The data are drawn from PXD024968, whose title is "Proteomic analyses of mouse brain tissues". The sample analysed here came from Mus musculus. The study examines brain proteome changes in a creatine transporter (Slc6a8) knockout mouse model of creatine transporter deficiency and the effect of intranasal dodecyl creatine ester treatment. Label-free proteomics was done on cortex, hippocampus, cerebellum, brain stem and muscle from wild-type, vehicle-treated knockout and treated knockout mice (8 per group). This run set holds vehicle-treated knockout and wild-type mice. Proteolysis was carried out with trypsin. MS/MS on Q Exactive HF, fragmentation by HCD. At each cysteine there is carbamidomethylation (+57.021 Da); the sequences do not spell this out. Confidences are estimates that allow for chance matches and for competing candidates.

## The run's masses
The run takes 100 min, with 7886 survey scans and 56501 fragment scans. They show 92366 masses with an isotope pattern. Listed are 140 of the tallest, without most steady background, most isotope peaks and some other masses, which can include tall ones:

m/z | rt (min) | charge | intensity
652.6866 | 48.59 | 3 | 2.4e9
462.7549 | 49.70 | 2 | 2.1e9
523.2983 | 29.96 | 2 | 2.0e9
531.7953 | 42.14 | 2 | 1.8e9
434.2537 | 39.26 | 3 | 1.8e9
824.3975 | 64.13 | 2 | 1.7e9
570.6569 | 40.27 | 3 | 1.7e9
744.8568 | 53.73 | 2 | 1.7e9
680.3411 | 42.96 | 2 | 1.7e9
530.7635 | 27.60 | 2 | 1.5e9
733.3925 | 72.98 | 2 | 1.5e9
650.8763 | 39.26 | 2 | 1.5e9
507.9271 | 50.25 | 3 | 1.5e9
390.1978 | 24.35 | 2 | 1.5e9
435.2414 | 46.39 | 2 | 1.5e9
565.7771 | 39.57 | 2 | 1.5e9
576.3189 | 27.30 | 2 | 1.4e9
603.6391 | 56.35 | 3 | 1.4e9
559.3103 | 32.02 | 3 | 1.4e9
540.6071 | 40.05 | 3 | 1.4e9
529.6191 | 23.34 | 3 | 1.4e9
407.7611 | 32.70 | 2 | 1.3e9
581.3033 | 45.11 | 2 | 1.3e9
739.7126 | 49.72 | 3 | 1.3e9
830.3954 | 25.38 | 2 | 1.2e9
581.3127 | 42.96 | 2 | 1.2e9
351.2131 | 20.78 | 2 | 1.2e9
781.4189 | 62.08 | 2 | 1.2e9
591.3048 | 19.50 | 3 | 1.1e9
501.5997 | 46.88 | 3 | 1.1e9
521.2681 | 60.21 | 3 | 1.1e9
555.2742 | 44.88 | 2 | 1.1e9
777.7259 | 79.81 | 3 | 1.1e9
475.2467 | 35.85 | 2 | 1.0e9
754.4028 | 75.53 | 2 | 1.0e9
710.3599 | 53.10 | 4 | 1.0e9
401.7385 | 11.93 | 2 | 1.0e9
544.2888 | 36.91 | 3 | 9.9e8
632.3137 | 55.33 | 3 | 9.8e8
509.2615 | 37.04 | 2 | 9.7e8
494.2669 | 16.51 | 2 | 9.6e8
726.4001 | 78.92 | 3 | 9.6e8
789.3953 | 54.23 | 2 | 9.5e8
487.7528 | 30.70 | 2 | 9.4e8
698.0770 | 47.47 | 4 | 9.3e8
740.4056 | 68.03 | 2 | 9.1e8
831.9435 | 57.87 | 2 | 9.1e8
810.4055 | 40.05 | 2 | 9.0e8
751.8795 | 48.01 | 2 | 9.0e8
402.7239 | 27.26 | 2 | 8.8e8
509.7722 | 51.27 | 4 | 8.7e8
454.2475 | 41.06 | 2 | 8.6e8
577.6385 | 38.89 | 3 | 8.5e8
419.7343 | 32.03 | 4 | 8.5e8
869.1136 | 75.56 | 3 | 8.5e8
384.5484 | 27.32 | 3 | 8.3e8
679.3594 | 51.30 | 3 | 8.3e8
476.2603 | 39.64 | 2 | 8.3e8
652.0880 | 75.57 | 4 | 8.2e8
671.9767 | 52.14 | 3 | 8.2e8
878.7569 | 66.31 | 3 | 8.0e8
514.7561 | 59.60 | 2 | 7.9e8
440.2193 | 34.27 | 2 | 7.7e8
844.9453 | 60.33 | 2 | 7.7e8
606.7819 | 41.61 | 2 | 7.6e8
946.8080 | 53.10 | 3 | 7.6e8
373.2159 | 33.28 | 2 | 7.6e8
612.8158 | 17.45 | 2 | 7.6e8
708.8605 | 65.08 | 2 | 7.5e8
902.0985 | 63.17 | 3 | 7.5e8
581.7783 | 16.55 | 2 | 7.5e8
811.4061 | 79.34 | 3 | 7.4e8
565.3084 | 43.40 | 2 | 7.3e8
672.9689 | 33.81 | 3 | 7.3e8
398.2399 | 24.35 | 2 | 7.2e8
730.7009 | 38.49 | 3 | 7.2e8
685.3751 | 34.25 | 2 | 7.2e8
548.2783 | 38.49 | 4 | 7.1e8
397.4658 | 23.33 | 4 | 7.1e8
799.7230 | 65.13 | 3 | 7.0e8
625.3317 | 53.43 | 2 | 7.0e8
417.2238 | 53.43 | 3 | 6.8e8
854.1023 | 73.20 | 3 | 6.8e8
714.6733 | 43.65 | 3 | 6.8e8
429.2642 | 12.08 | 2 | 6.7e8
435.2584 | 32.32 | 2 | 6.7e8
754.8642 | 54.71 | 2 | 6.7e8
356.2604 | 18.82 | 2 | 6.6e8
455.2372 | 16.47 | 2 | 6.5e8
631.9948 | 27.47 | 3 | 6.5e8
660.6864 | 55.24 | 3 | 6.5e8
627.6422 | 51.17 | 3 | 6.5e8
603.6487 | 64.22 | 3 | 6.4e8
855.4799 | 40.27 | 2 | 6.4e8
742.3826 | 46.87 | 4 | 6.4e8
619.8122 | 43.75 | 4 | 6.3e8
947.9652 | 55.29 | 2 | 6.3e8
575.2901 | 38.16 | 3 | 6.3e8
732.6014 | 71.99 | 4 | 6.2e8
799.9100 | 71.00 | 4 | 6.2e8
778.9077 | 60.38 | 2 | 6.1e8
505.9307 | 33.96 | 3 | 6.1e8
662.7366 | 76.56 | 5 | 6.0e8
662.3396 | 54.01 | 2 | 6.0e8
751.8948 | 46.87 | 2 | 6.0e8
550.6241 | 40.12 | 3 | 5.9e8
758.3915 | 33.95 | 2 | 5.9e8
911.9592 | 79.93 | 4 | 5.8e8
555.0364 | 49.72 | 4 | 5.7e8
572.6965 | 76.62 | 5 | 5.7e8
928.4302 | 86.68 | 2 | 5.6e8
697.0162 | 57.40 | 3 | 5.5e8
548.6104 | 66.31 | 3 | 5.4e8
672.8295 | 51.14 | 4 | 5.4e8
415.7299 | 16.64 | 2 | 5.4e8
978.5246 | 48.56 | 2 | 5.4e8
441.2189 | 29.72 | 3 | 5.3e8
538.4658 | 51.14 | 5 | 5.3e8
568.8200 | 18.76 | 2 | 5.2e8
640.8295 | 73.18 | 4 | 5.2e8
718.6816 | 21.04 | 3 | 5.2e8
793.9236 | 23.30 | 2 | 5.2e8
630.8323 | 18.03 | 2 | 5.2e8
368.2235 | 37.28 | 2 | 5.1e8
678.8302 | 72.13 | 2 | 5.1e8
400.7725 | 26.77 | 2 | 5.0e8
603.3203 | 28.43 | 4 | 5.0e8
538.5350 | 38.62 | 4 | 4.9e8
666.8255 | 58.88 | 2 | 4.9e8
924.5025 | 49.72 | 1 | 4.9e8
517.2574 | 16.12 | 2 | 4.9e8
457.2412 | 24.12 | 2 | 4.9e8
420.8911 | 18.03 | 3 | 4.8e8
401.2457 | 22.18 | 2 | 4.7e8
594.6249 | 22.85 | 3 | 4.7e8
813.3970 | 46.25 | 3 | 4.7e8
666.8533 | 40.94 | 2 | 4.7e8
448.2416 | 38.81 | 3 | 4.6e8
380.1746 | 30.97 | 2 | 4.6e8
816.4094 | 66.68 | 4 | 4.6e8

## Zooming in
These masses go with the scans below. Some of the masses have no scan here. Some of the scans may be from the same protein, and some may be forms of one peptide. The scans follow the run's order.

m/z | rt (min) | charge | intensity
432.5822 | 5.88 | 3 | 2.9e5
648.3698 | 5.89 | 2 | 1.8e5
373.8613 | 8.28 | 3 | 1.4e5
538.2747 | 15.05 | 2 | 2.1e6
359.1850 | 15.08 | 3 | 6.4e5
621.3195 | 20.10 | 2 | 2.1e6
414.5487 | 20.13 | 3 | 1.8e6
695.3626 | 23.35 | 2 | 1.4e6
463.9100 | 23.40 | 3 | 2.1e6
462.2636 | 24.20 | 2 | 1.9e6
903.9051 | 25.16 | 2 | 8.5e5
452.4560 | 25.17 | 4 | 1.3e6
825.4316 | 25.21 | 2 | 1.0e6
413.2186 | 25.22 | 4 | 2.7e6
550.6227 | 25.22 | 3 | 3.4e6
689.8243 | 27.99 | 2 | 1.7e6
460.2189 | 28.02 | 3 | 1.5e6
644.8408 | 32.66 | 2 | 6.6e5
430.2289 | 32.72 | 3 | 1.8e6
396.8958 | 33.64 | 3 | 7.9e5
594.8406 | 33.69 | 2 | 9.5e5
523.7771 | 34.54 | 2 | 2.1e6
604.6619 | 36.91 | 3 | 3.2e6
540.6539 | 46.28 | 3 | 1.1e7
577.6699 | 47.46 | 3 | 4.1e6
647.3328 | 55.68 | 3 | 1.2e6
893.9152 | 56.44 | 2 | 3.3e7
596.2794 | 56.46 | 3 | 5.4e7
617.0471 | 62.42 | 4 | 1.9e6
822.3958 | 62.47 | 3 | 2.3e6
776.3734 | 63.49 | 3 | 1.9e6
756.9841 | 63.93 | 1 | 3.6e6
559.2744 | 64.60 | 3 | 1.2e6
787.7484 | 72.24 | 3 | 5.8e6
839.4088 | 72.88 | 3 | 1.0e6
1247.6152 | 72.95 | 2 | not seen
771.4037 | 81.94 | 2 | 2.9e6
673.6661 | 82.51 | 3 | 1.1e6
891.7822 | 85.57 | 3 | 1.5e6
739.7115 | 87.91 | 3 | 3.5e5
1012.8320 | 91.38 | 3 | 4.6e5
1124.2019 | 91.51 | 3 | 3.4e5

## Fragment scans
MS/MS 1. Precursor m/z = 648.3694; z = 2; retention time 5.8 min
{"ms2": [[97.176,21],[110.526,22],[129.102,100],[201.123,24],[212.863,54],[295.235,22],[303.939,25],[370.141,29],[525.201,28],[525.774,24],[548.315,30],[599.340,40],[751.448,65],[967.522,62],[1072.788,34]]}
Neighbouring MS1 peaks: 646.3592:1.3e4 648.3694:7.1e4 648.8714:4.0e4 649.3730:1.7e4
Best hit: VTKSEPKEHLK
How sure: 90%
Ion assignments: y1-H2O at 129.10, b2 at 201.12, y9(2+) at 548.32, y6 at 751.45, y8 at 967.52

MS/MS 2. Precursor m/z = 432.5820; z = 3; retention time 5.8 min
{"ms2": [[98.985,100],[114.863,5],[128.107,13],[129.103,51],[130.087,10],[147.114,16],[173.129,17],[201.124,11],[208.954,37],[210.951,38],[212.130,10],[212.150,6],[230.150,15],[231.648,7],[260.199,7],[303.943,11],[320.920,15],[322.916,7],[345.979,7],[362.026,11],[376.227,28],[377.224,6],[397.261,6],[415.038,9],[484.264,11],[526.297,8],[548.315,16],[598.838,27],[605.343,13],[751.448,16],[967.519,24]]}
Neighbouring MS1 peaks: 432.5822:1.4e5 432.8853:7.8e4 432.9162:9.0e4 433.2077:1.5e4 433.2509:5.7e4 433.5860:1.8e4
Same neutral mass as scan 1, in a different charge state and at about the same time. Shared peaks include that scan's b2, y6, y8 and y9(2+).
Best hit: VTKSEPKEHLK
How sure: 99%
Ion assignments: y1-H2O at 129.10, y1-NH3 at 130.09, y1 at 147.11, a2 at 173.13, b2 at 201.12, y2 at 260.20, y6(2+) at 376.23, y3 at 397.26, y8(2+) at 484.26, y4 at 526.30, y9(2+) at 548.32, y10(2+) at 598.84, int. PKEHL at 605.34, y6 at 751.45, y8 at 967.52

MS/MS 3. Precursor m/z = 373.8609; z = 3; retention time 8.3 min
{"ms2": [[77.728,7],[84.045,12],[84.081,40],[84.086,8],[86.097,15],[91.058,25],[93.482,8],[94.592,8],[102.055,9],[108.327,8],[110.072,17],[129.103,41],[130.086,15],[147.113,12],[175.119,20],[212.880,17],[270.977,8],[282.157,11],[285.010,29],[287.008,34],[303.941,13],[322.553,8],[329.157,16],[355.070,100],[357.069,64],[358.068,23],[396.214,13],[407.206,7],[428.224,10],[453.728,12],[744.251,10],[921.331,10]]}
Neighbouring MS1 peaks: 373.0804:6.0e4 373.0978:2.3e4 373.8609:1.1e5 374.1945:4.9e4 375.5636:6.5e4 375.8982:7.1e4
Best hit: GRDVETMRR
How sure: 90%
Ion assignments: E-H2O immonium at 84.05, E immonium at 102.06, y1 at 175.12, y4(2+) at 282.16, b3 at 329.16, y6(2+) at 396.21, b4 at 428.22, y7(2+) at 453.73

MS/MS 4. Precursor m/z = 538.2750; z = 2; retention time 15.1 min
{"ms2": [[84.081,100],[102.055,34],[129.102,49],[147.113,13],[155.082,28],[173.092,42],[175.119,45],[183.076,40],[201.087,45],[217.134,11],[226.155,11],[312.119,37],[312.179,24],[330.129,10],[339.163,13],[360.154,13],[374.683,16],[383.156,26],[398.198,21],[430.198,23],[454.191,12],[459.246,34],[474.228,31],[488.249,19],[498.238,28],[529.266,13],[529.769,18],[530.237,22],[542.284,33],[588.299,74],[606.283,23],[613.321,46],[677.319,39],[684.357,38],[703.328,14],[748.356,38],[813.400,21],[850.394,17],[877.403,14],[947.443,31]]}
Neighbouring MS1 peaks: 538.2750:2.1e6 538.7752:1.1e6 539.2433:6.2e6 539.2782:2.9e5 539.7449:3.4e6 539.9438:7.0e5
Best hit: KPFDPENTK
How sure: 99%
Ion assignments: K-NH3 immonium at 84.08, E immonium at 102.06, y1-H2O at 129.10, y1 at 147.11, b2 at 226.16, int. PFD at 360.15, y8(2+) at 474.23, b4 at 488.25, p-H2O(2+) at 529.27, y5 at 588.30, y6 at 703.33, y7 at 850.39, y8 at 947.44
Likely also present: EAEAAM[Oxidation]FHR, 2+, precursor 539.24. Ions: y1 at 175.12, b2 at 201.09, y2 at 312.18, b3 at 330.13, y3 at 459.25, y4 at 606.28, y5 at 677.32, y6 at 748.36, y7 at 877.40

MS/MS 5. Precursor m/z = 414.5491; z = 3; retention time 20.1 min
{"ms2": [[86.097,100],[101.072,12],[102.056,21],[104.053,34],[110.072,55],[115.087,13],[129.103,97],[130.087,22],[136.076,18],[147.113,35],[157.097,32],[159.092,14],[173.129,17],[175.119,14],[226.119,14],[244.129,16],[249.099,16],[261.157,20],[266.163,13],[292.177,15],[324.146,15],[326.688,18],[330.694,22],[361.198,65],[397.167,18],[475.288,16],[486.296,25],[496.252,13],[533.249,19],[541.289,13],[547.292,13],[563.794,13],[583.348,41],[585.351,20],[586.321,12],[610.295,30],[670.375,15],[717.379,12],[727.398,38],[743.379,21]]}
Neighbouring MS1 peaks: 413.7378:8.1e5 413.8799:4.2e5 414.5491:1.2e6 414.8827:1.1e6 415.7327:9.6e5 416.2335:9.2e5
Best hit: MQHLEQTLNK
How sure: 90%
Ion assignments: L/I immonium at 86.10, Q immonium at 101.07, E immonium at 102.06, M immonium at 104.05, H immonium at 110.07, y1-H2O at 129.10, y1-NH3 at 130.09, y1 at 147.11, y2-NH3 at 244.13, y2 at 261.16, b3 at 397.17, y4 at 475.29, y9-NH3(2+) at 547.29, y5-NH3 at 586.32
Likely also present: VGSPPLEK, 2+, precursor 413.74. Ions: b2 at 157.10, y4 at 486.30, y5 at 583.35, y6 at 670.38, y7 at 727.40

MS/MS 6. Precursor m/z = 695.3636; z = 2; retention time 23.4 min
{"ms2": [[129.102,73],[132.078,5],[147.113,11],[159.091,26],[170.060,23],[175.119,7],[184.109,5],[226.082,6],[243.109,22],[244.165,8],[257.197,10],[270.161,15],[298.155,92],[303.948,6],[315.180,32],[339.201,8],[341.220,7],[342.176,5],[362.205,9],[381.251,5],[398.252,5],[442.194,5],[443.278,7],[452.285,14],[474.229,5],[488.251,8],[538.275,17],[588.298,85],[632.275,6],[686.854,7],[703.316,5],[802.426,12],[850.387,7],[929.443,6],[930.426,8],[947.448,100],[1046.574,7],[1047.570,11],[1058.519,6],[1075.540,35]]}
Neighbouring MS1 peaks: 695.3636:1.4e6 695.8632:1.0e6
Relative to scan 4, this peptide measures about 314.18 Da heavier. Recurring here: that scan's y1, y5, y6, y7, y8 and y8(2+). Shifted by that mass: scan 4's b4 to 802.43 (b6 here).
Best hit: WKKPFDPENTK
How sure: 99%
Ion assignments: y1-H2O at 129.10, y1 at 147.11, W immonium at 159.09, int. KK at 257.20, b2-NH3 at 298.16, b2 at 315.18, y3 at 362.21, int. PENT at 442.19, b3 at 443.28, y8(2+) at 474.23, int. KPFD at 488.25, y9(2+) at 538.28, y5 at 588.30, p-NH3(2+) at 686.85, y6 at 703.32, b6 at 802.43, y7 at 850.39, y8-H2O at 929.44, y8-NH3 at 930.43, y8 at 947.45, y9-NH3 at 1058.52, y9 at 1075.54

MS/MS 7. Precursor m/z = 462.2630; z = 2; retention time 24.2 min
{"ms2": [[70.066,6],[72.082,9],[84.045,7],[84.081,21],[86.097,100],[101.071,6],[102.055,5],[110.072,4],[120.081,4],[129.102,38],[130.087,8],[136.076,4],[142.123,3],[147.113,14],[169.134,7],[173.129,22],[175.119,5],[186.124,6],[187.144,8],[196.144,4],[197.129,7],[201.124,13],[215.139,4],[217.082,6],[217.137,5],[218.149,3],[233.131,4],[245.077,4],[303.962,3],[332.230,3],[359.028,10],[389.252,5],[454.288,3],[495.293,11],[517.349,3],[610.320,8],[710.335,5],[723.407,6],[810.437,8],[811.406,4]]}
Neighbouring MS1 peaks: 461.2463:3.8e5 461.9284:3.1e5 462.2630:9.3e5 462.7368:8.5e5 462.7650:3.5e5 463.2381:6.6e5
Best hit: LSLDYGKK
How sure: 99%
Ion assignments: K-NH3 immonium at 84.08, L/I immonium at 86.10, y1-H2O at 129.10, y1-NH3 at 130.09, Y immonium at 136.08, y1 at 147.11, a2 at 173.13, int. GK at 186.12, b2 at 201.12, y3 at 332.23, y4 at 495.29, y5 at 610.32, y6 at 723.41, y7 at 810.44

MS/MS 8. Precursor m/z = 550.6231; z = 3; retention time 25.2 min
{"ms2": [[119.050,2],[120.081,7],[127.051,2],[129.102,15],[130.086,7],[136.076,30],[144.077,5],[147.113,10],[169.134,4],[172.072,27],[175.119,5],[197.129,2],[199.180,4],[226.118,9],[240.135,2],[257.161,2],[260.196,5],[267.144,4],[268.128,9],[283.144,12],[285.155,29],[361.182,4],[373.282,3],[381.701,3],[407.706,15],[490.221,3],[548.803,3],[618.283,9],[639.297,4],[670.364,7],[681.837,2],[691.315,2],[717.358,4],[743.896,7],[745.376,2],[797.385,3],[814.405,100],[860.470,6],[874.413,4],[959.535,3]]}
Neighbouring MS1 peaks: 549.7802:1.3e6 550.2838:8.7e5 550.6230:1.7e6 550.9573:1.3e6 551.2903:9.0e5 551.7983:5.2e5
Best hit: YFKDHVEKDDIIK
How sure: 99%
Ion assignments: F immonium at 120.08, y1-H2O at 129.10, y1-NH3 at 130.09, Y immonium at 136.08, y1 at 147.11, y2 at 260.20, a2 at 283.14, y3 at 373.28, y9(2+) at 548.80, b10(2+) at 639.30, y11(2+) at 670.36, b5 at 691.32, y12(2+) at 743.90, y7 at 860.47, y8 at 959.54
Likely also present: NGLPVQEGER, 2+, precursor 549.78. Ions: b2 at 172.07, y1 at 175.12, b3 at 285.16, y3 at 361.18, y4 at 490.22, y5 at 618.28, y7 at 814.41

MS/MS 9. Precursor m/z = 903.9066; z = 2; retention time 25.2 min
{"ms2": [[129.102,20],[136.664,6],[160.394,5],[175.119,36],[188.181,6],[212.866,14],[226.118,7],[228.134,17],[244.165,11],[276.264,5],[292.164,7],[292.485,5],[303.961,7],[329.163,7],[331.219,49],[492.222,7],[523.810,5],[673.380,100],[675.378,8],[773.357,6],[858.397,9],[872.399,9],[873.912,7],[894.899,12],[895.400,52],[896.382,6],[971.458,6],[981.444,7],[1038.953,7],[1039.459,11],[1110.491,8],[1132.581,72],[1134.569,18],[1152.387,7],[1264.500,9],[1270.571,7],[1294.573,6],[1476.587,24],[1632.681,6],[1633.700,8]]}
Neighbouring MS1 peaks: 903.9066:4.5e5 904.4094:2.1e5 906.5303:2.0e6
Best hit: CTSFALESCAHPDRR
How sure: 90%
Ion assignments: y1 at 175.12, y2 at 331.22, y13(2+) at 773.36, p-H2O(2+) at 894.90, p-NH3(2+) at 895.40, b8 at 896.38, y8-NH3 at 981.44, y9-NH3 at 1110.49, b11 at 1264.50, y11-NH3 at 1294.57, b13 at 1476.59, b14 at 1632.68

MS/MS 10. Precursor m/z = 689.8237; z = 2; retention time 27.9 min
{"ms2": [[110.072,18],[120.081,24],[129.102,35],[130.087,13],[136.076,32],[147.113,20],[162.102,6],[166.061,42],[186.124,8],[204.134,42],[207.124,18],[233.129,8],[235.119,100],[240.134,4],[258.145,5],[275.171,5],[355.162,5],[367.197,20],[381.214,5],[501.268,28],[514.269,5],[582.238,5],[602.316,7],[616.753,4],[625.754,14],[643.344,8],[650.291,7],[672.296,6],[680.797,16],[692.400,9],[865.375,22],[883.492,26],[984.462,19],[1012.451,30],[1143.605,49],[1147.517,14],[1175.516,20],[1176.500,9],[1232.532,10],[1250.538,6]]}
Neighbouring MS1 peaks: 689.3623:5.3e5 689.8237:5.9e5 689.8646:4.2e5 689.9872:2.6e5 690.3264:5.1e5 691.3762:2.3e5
Best hit: SSFRGDTNFYGK
How sure: 90%
Ion assignments: F immonium at 120.08, y1-H2O at 129.10, y1-NH3 at 130.09, Y immonium at 136.08, y1 at 147.11, y2-H2O at 186.12, y2 at 204.13, y3 at 367.20, y4 at 514.27, b6 at 650.29, b8 at 865.38, b9 at 1012.45, a10 at 1147.52, b10 at 1175.52, b11 at 1232.53
Likely also present: PHPYPALTPEQK, 2+, precursor 689.36. Ions: b2 at 235.12, y2 at 275.17, y4 at 501.27, y5 at 602.32, y8 at 883.49, y10 at 1143.61

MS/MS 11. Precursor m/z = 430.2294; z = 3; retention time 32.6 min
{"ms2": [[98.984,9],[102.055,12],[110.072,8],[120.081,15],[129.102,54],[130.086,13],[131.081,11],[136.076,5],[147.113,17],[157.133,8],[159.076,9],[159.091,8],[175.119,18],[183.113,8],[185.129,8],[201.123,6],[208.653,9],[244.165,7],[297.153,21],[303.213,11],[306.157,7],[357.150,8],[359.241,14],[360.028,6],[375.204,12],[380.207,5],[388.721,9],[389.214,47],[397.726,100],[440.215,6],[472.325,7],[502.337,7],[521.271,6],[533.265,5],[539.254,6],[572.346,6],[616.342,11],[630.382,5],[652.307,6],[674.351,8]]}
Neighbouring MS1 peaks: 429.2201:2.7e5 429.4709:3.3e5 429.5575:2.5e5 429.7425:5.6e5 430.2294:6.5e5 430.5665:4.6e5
Best hit: KGDWKDLAPMK
How sure: 90%
Ion assignments: y1-H2O at 129.10, y1-NH3 at 130.09, y1 at 147.11, W immonium at 159.09, y3 at 375.20, y6 at 674.35

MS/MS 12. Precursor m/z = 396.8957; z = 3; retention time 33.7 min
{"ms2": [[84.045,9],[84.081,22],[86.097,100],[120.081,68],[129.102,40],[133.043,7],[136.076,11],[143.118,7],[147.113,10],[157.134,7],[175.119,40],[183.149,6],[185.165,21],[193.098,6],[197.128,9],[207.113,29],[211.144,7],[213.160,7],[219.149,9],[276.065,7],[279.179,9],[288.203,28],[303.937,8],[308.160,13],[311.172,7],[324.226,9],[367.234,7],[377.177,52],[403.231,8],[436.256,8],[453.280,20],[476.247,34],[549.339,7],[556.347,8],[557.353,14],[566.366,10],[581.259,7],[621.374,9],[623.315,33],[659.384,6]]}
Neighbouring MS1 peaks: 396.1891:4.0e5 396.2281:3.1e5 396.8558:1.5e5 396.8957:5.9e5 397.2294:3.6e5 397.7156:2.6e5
Best hit: NKPIIFVSDR
How sure: 99%
Ion assignments: K-NH3 immonium at 84.08, L/I immonium at 86.10, F immonium at 120.08, y1 at 175.12, int. PI-CO at 183.15, int. PI at 211.14, int. PII at 324.23, y3 at 377.18, b4-NH3 at 436.26, b4 at 453.28, y4 at 476.25, b5-NH3 at 549.34, b5 at 566.37, y5 at 623.32

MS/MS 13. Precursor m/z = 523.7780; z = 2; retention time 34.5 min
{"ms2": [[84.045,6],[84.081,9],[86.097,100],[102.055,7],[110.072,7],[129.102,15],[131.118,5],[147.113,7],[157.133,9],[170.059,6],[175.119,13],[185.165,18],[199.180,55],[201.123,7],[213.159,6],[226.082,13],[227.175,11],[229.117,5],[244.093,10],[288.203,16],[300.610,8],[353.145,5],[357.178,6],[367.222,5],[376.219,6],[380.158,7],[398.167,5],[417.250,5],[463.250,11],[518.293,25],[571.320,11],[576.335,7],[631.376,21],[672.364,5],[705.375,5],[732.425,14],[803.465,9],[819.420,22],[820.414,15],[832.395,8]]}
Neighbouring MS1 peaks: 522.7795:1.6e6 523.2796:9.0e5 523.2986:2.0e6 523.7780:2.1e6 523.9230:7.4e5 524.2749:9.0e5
Best hit: ENATLTELR
How sure: 99%
Ion assignments: E-H2O immonium at 84.05, L/I immonium at 86.10, a1 at 102.06, y1 at 175.12, b2-H2O at 226.08, b2 at 244.09, y2 at 288.20, b4-H2O at 398.17, y3 at 417.25, y4 at 518.29, y5 at 631.38, y6 at 732.43, y7 at 803.47
Likely also present: LINELSTQK, 2+, precursor 523.30. Ions: y1 at 147.11, b2 at 227.18, y3 at 376.22, y4 at 463.25, y5 at 576.34, y6 at 705.38, y7 at 819.42

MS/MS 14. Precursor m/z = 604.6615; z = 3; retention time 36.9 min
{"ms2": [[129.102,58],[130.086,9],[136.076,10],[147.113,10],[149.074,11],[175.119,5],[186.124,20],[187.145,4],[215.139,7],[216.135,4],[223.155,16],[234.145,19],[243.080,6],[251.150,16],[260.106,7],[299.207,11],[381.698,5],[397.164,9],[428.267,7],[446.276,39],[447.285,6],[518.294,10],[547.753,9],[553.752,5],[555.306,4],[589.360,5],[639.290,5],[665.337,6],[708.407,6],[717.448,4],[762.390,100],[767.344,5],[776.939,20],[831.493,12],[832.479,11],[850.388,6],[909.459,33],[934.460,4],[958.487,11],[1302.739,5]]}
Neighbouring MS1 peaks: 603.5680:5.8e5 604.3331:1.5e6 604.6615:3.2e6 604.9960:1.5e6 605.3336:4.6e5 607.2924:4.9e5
Against scan 5, the neutral mass is about 570.34 Da heavier. Shared peaks include that scan's b3 and y1. Shifted by that mass: scan 5's y2 to 831.49 (y7 here).
Best hit: MQHLEQTLNKELISK
How sure: 99%
Ion assignments: y1-H2O at 129.10, y1-NH3 at 130.09, y1 at 147.11, y2-H2O at 216.14, y2 at 234.15, b2-NH3 at 243.08, b2 at 260.11, b3 at 397.16, y13(3+) at 518.29, y5 at 589.36, b5 at 639.29, y12(2+) at 708.41, y6 at 717.45, b6 at 767.34, y13(2+) at 776.94, y7 at 831.49, b7-H2O at 850.39, y11 at 1302.74

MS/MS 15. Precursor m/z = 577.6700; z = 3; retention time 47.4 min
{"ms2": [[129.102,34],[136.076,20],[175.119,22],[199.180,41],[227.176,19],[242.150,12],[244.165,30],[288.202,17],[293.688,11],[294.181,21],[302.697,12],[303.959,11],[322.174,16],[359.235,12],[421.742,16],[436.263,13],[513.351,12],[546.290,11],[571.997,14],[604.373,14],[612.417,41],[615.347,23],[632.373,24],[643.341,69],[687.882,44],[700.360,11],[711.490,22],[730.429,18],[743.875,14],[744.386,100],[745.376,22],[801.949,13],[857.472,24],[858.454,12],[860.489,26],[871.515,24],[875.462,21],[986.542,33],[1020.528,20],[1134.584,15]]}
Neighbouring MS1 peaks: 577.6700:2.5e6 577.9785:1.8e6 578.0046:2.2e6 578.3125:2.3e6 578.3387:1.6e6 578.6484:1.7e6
Best hit: QYK[Trimethyl]GIIDCVVRIPK
How sure: 85%
Next best: another sequence or form [15%]
Ion assignments: y1-H2O at 129.10, Y immonium at 136.08, y2 at 244.17, b7-H2O(2+) at 421.74, y7(2+) at 436.26, y4 at 513.35, p-NH3(3+) at 572.00, y5 at 612.42, b5-NH3 at 615.35, b5 at 632.37, b11(2+) at 687.88, y6 at 711.49, b7 at 860.49, y7 at 871.52, y8 at 986.54, b8 at 1020.53

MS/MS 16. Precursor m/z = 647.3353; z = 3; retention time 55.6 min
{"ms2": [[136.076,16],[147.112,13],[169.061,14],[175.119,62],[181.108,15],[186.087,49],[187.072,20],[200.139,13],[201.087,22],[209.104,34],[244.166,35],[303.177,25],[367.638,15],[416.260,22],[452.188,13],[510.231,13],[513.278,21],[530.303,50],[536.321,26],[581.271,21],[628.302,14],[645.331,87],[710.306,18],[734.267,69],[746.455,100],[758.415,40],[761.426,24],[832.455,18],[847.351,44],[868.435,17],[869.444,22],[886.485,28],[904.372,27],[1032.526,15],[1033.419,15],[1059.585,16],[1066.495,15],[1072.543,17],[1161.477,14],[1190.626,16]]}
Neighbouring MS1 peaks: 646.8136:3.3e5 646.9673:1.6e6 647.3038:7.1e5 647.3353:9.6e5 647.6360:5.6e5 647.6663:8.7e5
Best hit: ANIGDAHAMGQQPITFLR
How sure: 90%
Ion assignments: b2-NH3 at 169.06, y1 at 175.12, b2 at 186.09, y9(2+) at 530.30, y4 at 536.32, y6 at 746.46, y16-NH3(2+) at 869.44, y9 at 1059.59, y10 at 1190.63

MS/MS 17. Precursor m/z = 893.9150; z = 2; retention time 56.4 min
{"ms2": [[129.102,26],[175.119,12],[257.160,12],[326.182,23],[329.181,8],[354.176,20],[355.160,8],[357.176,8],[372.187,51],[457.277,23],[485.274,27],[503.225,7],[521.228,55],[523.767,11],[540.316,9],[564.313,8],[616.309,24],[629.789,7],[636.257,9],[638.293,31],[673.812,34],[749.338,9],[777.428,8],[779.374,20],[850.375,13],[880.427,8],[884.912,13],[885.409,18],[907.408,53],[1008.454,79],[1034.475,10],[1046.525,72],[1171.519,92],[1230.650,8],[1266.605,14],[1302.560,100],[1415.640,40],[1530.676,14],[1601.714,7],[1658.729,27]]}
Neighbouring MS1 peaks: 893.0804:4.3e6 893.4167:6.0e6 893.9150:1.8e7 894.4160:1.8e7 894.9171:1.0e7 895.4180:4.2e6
Best hit: KGADIMYTGTLDCWR
How sure: 99%
Ion assignments: y1 at 175.12, b3 at 257.16, b4-H2O at 354.18, b4-NH3 at 355.16, int. GADI at 357.18, b4 at 372.19, a5 at 457.28, b5 at 485.27, y3 at 521.23, b6 at 616.31, y4 at 636.26, y5 at 749.34, b7 at 779.37, b8 at 880.43, p-H2O(2+) at 884.91, p-NH3(2+) at 885.41, y7 at 907.41, y8 at 1008.45, y9 at 1171.52, b12 at 1266.61, y10 at 1302.56, y11 at 1415.64, y12 at 1530.68, y13 at 1601.71, y14 at 1658.73

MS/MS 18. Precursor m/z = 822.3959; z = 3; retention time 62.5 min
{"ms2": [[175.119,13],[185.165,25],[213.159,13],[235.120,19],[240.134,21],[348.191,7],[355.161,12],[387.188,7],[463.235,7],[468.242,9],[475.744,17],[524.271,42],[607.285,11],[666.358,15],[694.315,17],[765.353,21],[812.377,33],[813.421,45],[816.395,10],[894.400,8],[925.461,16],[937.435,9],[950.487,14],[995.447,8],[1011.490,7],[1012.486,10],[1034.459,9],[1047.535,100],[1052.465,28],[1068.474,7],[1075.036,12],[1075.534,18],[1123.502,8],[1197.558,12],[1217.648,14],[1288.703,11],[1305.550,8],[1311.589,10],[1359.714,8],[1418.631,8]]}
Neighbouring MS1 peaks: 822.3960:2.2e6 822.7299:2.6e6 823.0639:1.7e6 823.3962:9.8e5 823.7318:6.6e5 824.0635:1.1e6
Best hit: EKEQCCASLAAGLPHFSSGLFR
How sure: 90%
Ion assignments: y1 at 175.12, int. PH at 235.12, b2-H2O at 240.13, b3 at 387.19, y8(2+) at 475.74, y9(2+) at 524.27, y6 at 666.36, y7 at 813.42, p-H2O(3+) at 816.40, y8 at 950.49, y9 at 1047.54, y11 at 1217.65, y12 at 1288.70, b12 at 1305.55, y13 at 1359.71, b13 at 1418.63

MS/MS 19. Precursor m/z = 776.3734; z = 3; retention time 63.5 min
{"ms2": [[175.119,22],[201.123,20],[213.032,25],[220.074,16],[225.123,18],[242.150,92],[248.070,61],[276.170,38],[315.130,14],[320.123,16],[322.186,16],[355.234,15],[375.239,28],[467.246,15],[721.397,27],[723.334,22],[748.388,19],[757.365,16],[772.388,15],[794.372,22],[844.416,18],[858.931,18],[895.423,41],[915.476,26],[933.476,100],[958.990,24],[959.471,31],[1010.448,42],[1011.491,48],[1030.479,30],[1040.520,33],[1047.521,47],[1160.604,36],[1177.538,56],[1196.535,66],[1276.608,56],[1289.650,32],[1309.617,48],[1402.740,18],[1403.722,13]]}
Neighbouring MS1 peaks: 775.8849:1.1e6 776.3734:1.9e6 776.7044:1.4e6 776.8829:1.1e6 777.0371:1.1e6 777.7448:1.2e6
Best hit: SCYSLADQLELNPDFSRPSK
How sure: 99%
Ion assignments: a2 at 220.07, b2 at 248.07, int. ADQ at 315.13, y8(2+) at 467.25, y6 at 721.40, y15(2+) at 858.93, y16(2+) at 915.48, y8 at 933.48, y17(2+) at 958.99, y18(2+) at 1040.52, y9 at 1047.52, y10 at 1160.60, y11 at 1289.65, y12 at 1402.74

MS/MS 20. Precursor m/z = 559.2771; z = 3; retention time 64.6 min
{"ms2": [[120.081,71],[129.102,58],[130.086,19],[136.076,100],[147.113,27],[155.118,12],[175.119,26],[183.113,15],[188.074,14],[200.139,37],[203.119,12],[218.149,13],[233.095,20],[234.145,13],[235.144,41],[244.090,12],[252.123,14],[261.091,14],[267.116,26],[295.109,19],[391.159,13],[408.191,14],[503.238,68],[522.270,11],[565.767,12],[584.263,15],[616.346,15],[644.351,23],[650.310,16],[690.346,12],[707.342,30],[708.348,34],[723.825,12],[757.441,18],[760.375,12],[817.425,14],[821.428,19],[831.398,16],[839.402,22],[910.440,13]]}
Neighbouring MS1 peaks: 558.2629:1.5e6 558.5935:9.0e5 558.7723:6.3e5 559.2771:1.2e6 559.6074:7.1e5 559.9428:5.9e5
Best hit: YVNEFLAPALCTQK and a sodium ion in place of a proton (+21.982 Da), position not fixed by the fragments
How sure: 40%
Next best: another sequence or form [60%]
Ion assignments: F immonium at 120.08, y1-H2O at 129.10, y1-NH3 at 130.09, Y immonium at 136.08, y1 at 147.11, a2 at 235.14, y11(2+) at 650.31, y12(2+) at 707.34, y7 at 817.43

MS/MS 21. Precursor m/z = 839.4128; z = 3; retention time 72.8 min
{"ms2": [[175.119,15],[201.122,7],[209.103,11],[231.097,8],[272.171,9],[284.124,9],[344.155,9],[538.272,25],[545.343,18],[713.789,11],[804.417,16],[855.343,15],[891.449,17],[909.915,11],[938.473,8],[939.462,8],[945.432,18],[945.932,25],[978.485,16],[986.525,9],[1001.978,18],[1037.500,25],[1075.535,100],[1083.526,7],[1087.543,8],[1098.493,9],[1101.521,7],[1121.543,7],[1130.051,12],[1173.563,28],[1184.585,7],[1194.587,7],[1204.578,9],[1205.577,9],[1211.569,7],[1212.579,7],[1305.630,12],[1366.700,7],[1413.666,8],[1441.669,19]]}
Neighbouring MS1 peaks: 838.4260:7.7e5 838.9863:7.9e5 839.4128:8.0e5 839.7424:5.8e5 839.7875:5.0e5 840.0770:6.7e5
Best hit: none found

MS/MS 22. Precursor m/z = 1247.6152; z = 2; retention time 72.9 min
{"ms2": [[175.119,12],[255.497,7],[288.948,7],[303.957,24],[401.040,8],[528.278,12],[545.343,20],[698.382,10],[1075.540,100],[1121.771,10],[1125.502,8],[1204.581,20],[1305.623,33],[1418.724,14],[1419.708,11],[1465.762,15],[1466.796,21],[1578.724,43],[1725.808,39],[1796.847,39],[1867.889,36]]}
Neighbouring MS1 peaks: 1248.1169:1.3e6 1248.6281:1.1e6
Best hit: VASGQALAAFCLTEPSSGSDVASIR
How sure: 90%
Ion assignments: y1 at 175.12, y5 at 545.34, b8 at 698.38, y11 at 1075.54, y12 at 1204.58, y13 at 1305.62, y14 at 1418.72, b14 at 1419.71, y15 at 1578.72, y16 at 1725.81, y17 at 1796.85, y18 at 1867.89

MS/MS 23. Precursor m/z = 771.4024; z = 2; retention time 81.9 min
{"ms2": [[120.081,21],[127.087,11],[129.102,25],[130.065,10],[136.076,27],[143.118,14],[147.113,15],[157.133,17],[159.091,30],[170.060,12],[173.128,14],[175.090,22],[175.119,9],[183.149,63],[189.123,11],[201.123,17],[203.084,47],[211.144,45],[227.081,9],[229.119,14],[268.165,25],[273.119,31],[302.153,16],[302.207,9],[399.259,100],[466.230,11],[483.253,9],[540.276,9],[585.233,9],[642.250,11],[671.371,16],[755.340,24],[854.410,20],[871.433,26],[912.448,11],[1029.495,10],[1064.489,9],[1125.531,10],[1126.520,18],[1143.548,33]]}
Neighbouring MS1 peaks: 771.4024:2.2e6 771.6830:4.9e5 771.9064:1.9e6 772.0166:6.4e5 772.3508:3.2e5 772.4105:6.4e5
Best hit: AMVENGGLVTGNPLGI
How sure: 90%
Ion assignments: int. VT-CO at 173.13, a2 at 175.09, int. PL-CO at 183.15, y2 at 189.12, int. VT at 201.12, b2 at 203.08, int. PL at 211.14, int. VE at 229.12, int. PLG at 268.17, int. TGN at 273.12, b3 at 302.15, y3 at 302.21, y4 at 399.26, b6-NH3 at 585.23, b7-NH3 at 642.25, y7 at 671.37, b8-NH3 at 755.34, b9-NH3 at 854.41, b9 at 871.43, b11 at 1029.50, b12-H2O at 1125.53, b12-NH3 at 1126.52, b12 at 1143.55

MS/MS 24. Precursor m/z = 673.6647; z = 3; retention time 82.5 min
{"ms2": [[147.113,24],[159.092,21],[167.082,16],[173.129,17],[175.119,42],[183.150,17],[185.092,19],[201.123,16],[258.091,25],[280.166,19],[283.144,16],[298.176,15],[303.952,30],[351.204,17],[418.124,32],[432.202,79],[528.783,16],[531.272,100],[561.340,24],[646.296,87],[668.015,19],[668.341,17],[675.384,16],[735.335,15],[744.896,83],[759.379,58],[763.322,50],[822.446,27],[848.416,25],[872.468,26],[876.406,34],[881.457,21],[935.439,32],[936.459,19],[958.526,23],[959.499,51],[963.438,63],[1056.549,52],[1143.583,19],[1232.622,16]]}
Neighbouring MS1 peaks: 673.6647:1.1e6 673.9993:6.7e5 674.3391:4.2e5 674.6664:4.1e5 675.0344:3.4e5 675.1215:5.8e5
Best hit: unknown

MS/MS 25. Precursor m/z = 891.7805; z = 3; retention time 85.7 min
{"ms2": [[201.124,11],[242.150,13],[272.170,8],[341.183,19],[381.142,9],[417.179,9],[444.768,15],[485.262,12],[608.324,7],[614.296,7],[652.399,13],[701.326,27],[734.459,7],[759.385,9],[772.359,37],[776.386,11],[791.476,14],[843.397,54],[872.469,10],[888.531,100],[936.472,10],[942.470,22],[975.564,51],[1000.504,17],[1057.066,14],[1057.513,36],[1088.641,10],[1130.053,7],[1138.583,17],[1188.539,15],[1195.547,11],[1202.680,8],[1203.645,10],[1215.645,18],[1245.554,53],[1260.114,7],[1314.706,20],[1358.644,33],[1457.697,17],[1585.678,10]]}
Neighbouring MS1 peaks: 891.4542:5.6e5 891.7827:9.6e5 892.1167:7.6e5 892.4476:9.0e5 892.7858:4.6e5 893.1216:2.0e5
Best hit: GPNEYIQEIEFENLSPGSVIIFR plus a sodium ion in place of a proton (+21.982 Da), site not determined
How sure: 90%
Ion assignments: int. LS at 201.12, int. IQ at 242.15, int. PGSV at 341.18, b4-NH3 at 381.14, y8(2+) at 444.77, y6 at 734.46, y7 at 791.48, y8 at 888.53, y16(2+) at 936.47, y9 at 975.56, y17(2+) at 1000.50, y18(2+) at 1057.07, y10 at 1088.64, y19-NH3(2+) at 1130.05, y19(2+) at 1138.58, b10 at 1195.55, y11 at 1202.68, y21(2+) at 1260.11, y12-NH3 at 1314.71, b13 at 1585.68
Likely also present: TAIQAAGYPDKVVIGMDVAASEFYR, 3+, precursor 891.45. Ions: y4 at 614.30, y5 at 701.33, y6 at 772.36, y7 at 843.40, y8 at 942.47, y10 at 1188.54, y11 at 1245.55, y12 at 1358.64

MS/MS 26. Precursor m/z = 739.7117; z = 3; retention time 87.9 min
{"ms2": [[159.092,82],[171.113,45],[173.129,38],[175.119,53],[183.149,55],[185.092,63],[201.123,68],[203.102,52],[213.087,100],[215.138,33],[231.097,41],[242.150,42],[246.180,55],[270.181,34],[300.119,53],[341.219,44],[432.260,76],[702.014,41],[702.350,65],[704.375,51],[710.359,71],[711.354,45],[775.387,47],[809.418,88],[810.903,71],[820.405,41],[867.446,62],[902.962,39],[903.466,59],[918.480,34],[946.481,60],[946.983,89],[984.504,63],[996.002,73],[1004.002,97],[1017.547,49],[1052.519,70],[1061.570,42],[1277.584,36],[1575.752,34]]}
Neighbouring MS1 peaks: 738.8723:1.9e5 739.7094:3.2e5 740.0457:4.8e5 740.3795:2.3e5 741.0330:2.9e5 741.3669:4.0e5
Best hit: no reliable match

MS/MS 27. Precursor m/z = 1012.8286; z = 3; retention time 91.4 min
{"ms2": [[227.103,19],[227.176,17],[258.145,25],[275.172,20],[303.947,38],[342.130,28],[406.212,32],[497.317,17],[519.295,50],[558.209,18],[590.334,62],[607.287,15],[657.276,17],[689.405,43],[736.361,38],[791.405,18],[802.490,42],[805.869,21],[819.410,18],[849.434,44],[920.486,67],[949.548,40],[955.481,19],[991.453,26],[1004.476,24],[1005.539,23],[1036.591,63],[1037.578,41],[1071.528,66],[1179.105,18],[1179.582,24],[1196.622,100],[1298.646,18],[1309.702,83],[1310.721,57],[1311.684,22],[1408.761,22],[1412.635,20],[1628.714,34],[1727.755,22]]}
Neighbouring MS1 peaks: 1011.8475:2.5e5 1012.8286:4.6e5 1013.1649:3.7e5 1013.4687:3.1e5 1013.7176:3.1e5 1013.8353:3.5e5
Best hit: LKLLEEDDDPEDSEVICSFLVALMQK
How sure: 99%
Ion assignments: int. PE at 227.10, int. LL at 227.18, y2-NH3 at 258.15, y2 at 275.17, int. DPE at 342.13, y3 at 406.21, y4 at 519.30, y5 at 590.33, int. PEDSEV at 657.28, y6 at 689.41, y7 at 802.49, b14-H2O(2+) at 805.87, y8 at 949.55, y9 at 1036.59, b9 at 1071.53, y10-NH3 at 1179.58, y10 at 1196.62, y11 at 1309.70, y12 at 1408.76, b12 at 1412.64, b14 at 1628.71, b15 at 1727.76

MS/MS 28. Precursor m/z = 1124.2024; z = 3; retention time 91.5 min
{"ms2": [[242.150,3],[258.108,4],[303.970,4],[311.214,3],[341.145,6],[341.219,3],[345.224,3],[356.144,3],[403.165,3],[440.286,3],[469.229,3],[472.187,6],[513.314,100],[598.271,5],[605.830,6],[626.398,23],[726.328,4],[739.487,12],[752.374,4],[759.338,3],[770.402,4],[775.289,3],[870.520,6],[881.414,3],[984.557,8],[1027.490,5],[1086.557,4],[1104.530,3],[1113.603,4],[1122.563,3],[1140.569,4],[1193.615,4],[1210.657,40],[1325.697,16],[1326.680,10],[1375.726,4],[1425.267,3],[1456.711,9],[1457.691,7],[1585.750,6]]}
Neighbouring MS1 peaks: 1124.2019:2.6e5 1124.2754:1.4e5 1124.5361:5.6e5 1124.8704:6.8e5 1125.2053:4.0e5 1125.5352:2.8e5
Best hit: TLSPEELEQLDCELQEMDPENMLLPAGLR
How sure: 99%
Ion assignments: int. QL at 242.15, int. EQ at 258.11, int. PEN at 341.15, y3 at 345.22, int. PEE at 356.14, int. CEL at 403.17, int. PEEL at 469.23, int. PENM at 472.19, y5 at 513.31, int. PEELE at 598.27, y11(2+) at 605.83, y6 at 626.40, int. PEELEQ at 726.33, y7 at 739.49, b7-H2O at 752.37, b7 at 770.40, y8 at 870.52, b8-H2O at 881.41, y9 at 984.56, b9 at 1027.49, y10 at 1113.60, b10-H2O at 1122.56, b10 at 1140.57, y11-NH3 at 1193.62, y11 at 1210.66, y12 at 1325.70, y13 at 1456.71, y14 at 1585.75

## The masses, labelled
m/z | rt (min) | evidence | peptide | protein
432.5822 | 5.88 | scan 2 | VTKSEPKEHLK | Agl
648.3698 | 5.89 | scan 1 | VTKSEPKEHLK | Agl
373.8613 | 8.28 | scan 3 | GRDVETMRR | Kpna3
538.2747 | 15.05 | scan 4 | KPFDPENTK | Serpina1e
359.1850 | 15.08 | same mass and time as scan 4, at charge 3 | KPFDPENTK | Serpina1e
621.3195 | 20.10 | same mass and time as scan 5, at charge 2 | MQHLEQTLNK | Serpina1e (or a close relative)
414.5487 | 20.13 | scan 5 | MQHLEQTLNK | Serpina1e (or a close relative)
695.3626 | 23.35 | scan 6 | WKKPFDPENTK | Serpina1e
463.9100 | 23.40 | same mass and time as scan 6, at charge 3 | WKKPFDPENTK | Serpina1e
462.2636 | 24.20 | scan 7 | LSLDYGKK | Tuba8
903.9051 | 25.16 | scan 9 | CTSFALESCAHPDRR | Hhatl
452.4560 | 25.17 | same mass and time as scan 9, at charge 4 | CTSFALESCAHPDRR | Hhatl
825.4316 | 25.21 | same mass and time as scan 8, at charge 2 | YFKDHVEKDDIIK | Klhl41
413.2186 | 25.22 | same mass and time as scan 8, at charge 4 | YFKDHVEKDDIIK | Klhl41
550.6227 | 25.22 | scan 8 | YFKDHVEKDDIIK | Klhl41
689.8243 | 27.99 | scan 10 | SSFRGDTNFYGK | Aldh6a1
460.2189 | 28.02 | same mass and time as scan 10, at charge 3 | SSFRGDTNFYGK | Aldh6a1
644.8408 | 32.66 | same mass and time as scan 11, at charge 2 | KGDWKDLAPMK | Klhl41
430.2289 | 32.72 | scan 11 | KGDWKDLAPMK | Klhl41
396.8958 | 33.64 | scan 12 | NKPIIFVSDR | Capn3
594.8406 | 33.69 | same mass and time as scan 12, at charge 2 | NKPIIFVSDR | Capn3
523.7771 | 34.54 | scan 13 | ENATLTELR | Tmod4
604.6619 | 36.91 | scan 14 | MQHLEQTLNKELISK | Serpina1e (or a close relative)
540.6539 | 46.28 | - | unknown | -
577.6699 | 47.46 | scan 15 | QYK[Trimethyl]GIIDCVVRIPK | Slc25a4 (or a close relative)
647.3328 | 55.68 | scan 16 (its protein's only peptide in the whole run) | ANIGDAHAMGQQPITFLR | Gpt2 (rests on one peptide)
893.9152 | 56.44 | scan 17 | KGADIMYTGTLDCWR | Slc25a4
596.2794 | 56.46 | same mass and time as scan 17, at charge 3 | KGADIMYTGTLDCWR | Slc25a4
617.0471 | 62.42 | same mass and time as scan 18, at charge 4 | EKEQCCASLAAGLPHFSSGLFR | Agl
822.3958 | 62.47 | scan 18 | EKEQCCASLAAGLPHFSSGLFR | Agl
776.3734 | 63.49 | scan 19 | SCYSLADQLELNPDFSRPSK | Agl
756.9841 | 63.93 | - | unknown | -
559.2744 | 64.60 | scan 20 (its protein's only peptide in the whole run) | YVNEFLAPALCTQK with a sodium ion in place of a proton (+21.982 Da); the site is not settled (only a guess) | Eno1, if the peptide is right (rests on one peptide)
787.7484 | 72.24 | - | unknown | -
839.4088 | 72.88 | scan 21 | unknown | -
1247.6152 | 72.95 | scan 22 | VASGQALAAFCLTEPSSGSDVASIR | Acadvl
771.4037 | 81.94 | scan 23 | AMVENGGLVTGNPLGI | Acadvl
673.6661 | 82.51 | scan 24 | unknown | -
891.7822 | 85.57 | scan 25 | GPNEYIQEIEFENLSPGSVIIFR + a sodium ion in place of a proton (+21.982 Da) (site open) | Agl
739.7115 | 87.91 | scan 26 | unknown | -
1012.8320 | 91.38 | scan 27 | LKLLEEDDDPEDSEVICSFLVALMQK | Capn3
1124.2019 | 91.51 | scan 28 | TLSPEELEQLDCELQEMDPENMLLPAGLR | Tmod4

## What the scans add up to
- Scans 1, 2, 18, 19 and 25: 4 peptides of Glycogen debranching enzyme (Agl, F8VPN4). These scans cover residues 171-190, 324-334, 827-849 and 1076-1097 of its 1532 residues.
- Scans 4, 5, 6 and 14: 4 peptides of Alpha-1-antitrypsin 1-5 (Serpina1e, Q00898). These scans cover residues 212-222 and 278-292 of its 413 residues. 2 of the peptides could also come from a close relative.
- Scans 8 and 11: 2 peptides of Kelch-like protein 41 (Klhl41, A2AUC9). These scans cover residues 231-243 and 472-482 of its 606 residues.
- Scans 12 and 27: 2 peptides of Calpain-3 (Capn3, Q64691). These scans cover residues 462-487 and 599-608 of its 821 residues.
- Scans 13 and 28: 2 peptides of Tropomodulin-4 (Tmod4, Q9JLH8). These scans cover residues 22-50 and 278-286 of its 345 residues.
- Scans 15 and 17: 2 peptides of ADP/ATP translocase 1 (Slc25a4, P48962). These scans cover residues 50-63 and 245-259 of its 298 residues. 1 of the peptides could also come from a close relative.
- Scans 22 and 23: 2 peptides of Very long-chain specific acyl-CoA dehydrogenase, mitochondrial (Acadvl, P50544). These scans cover residues 206-230 and 641-656 of its 656 residues.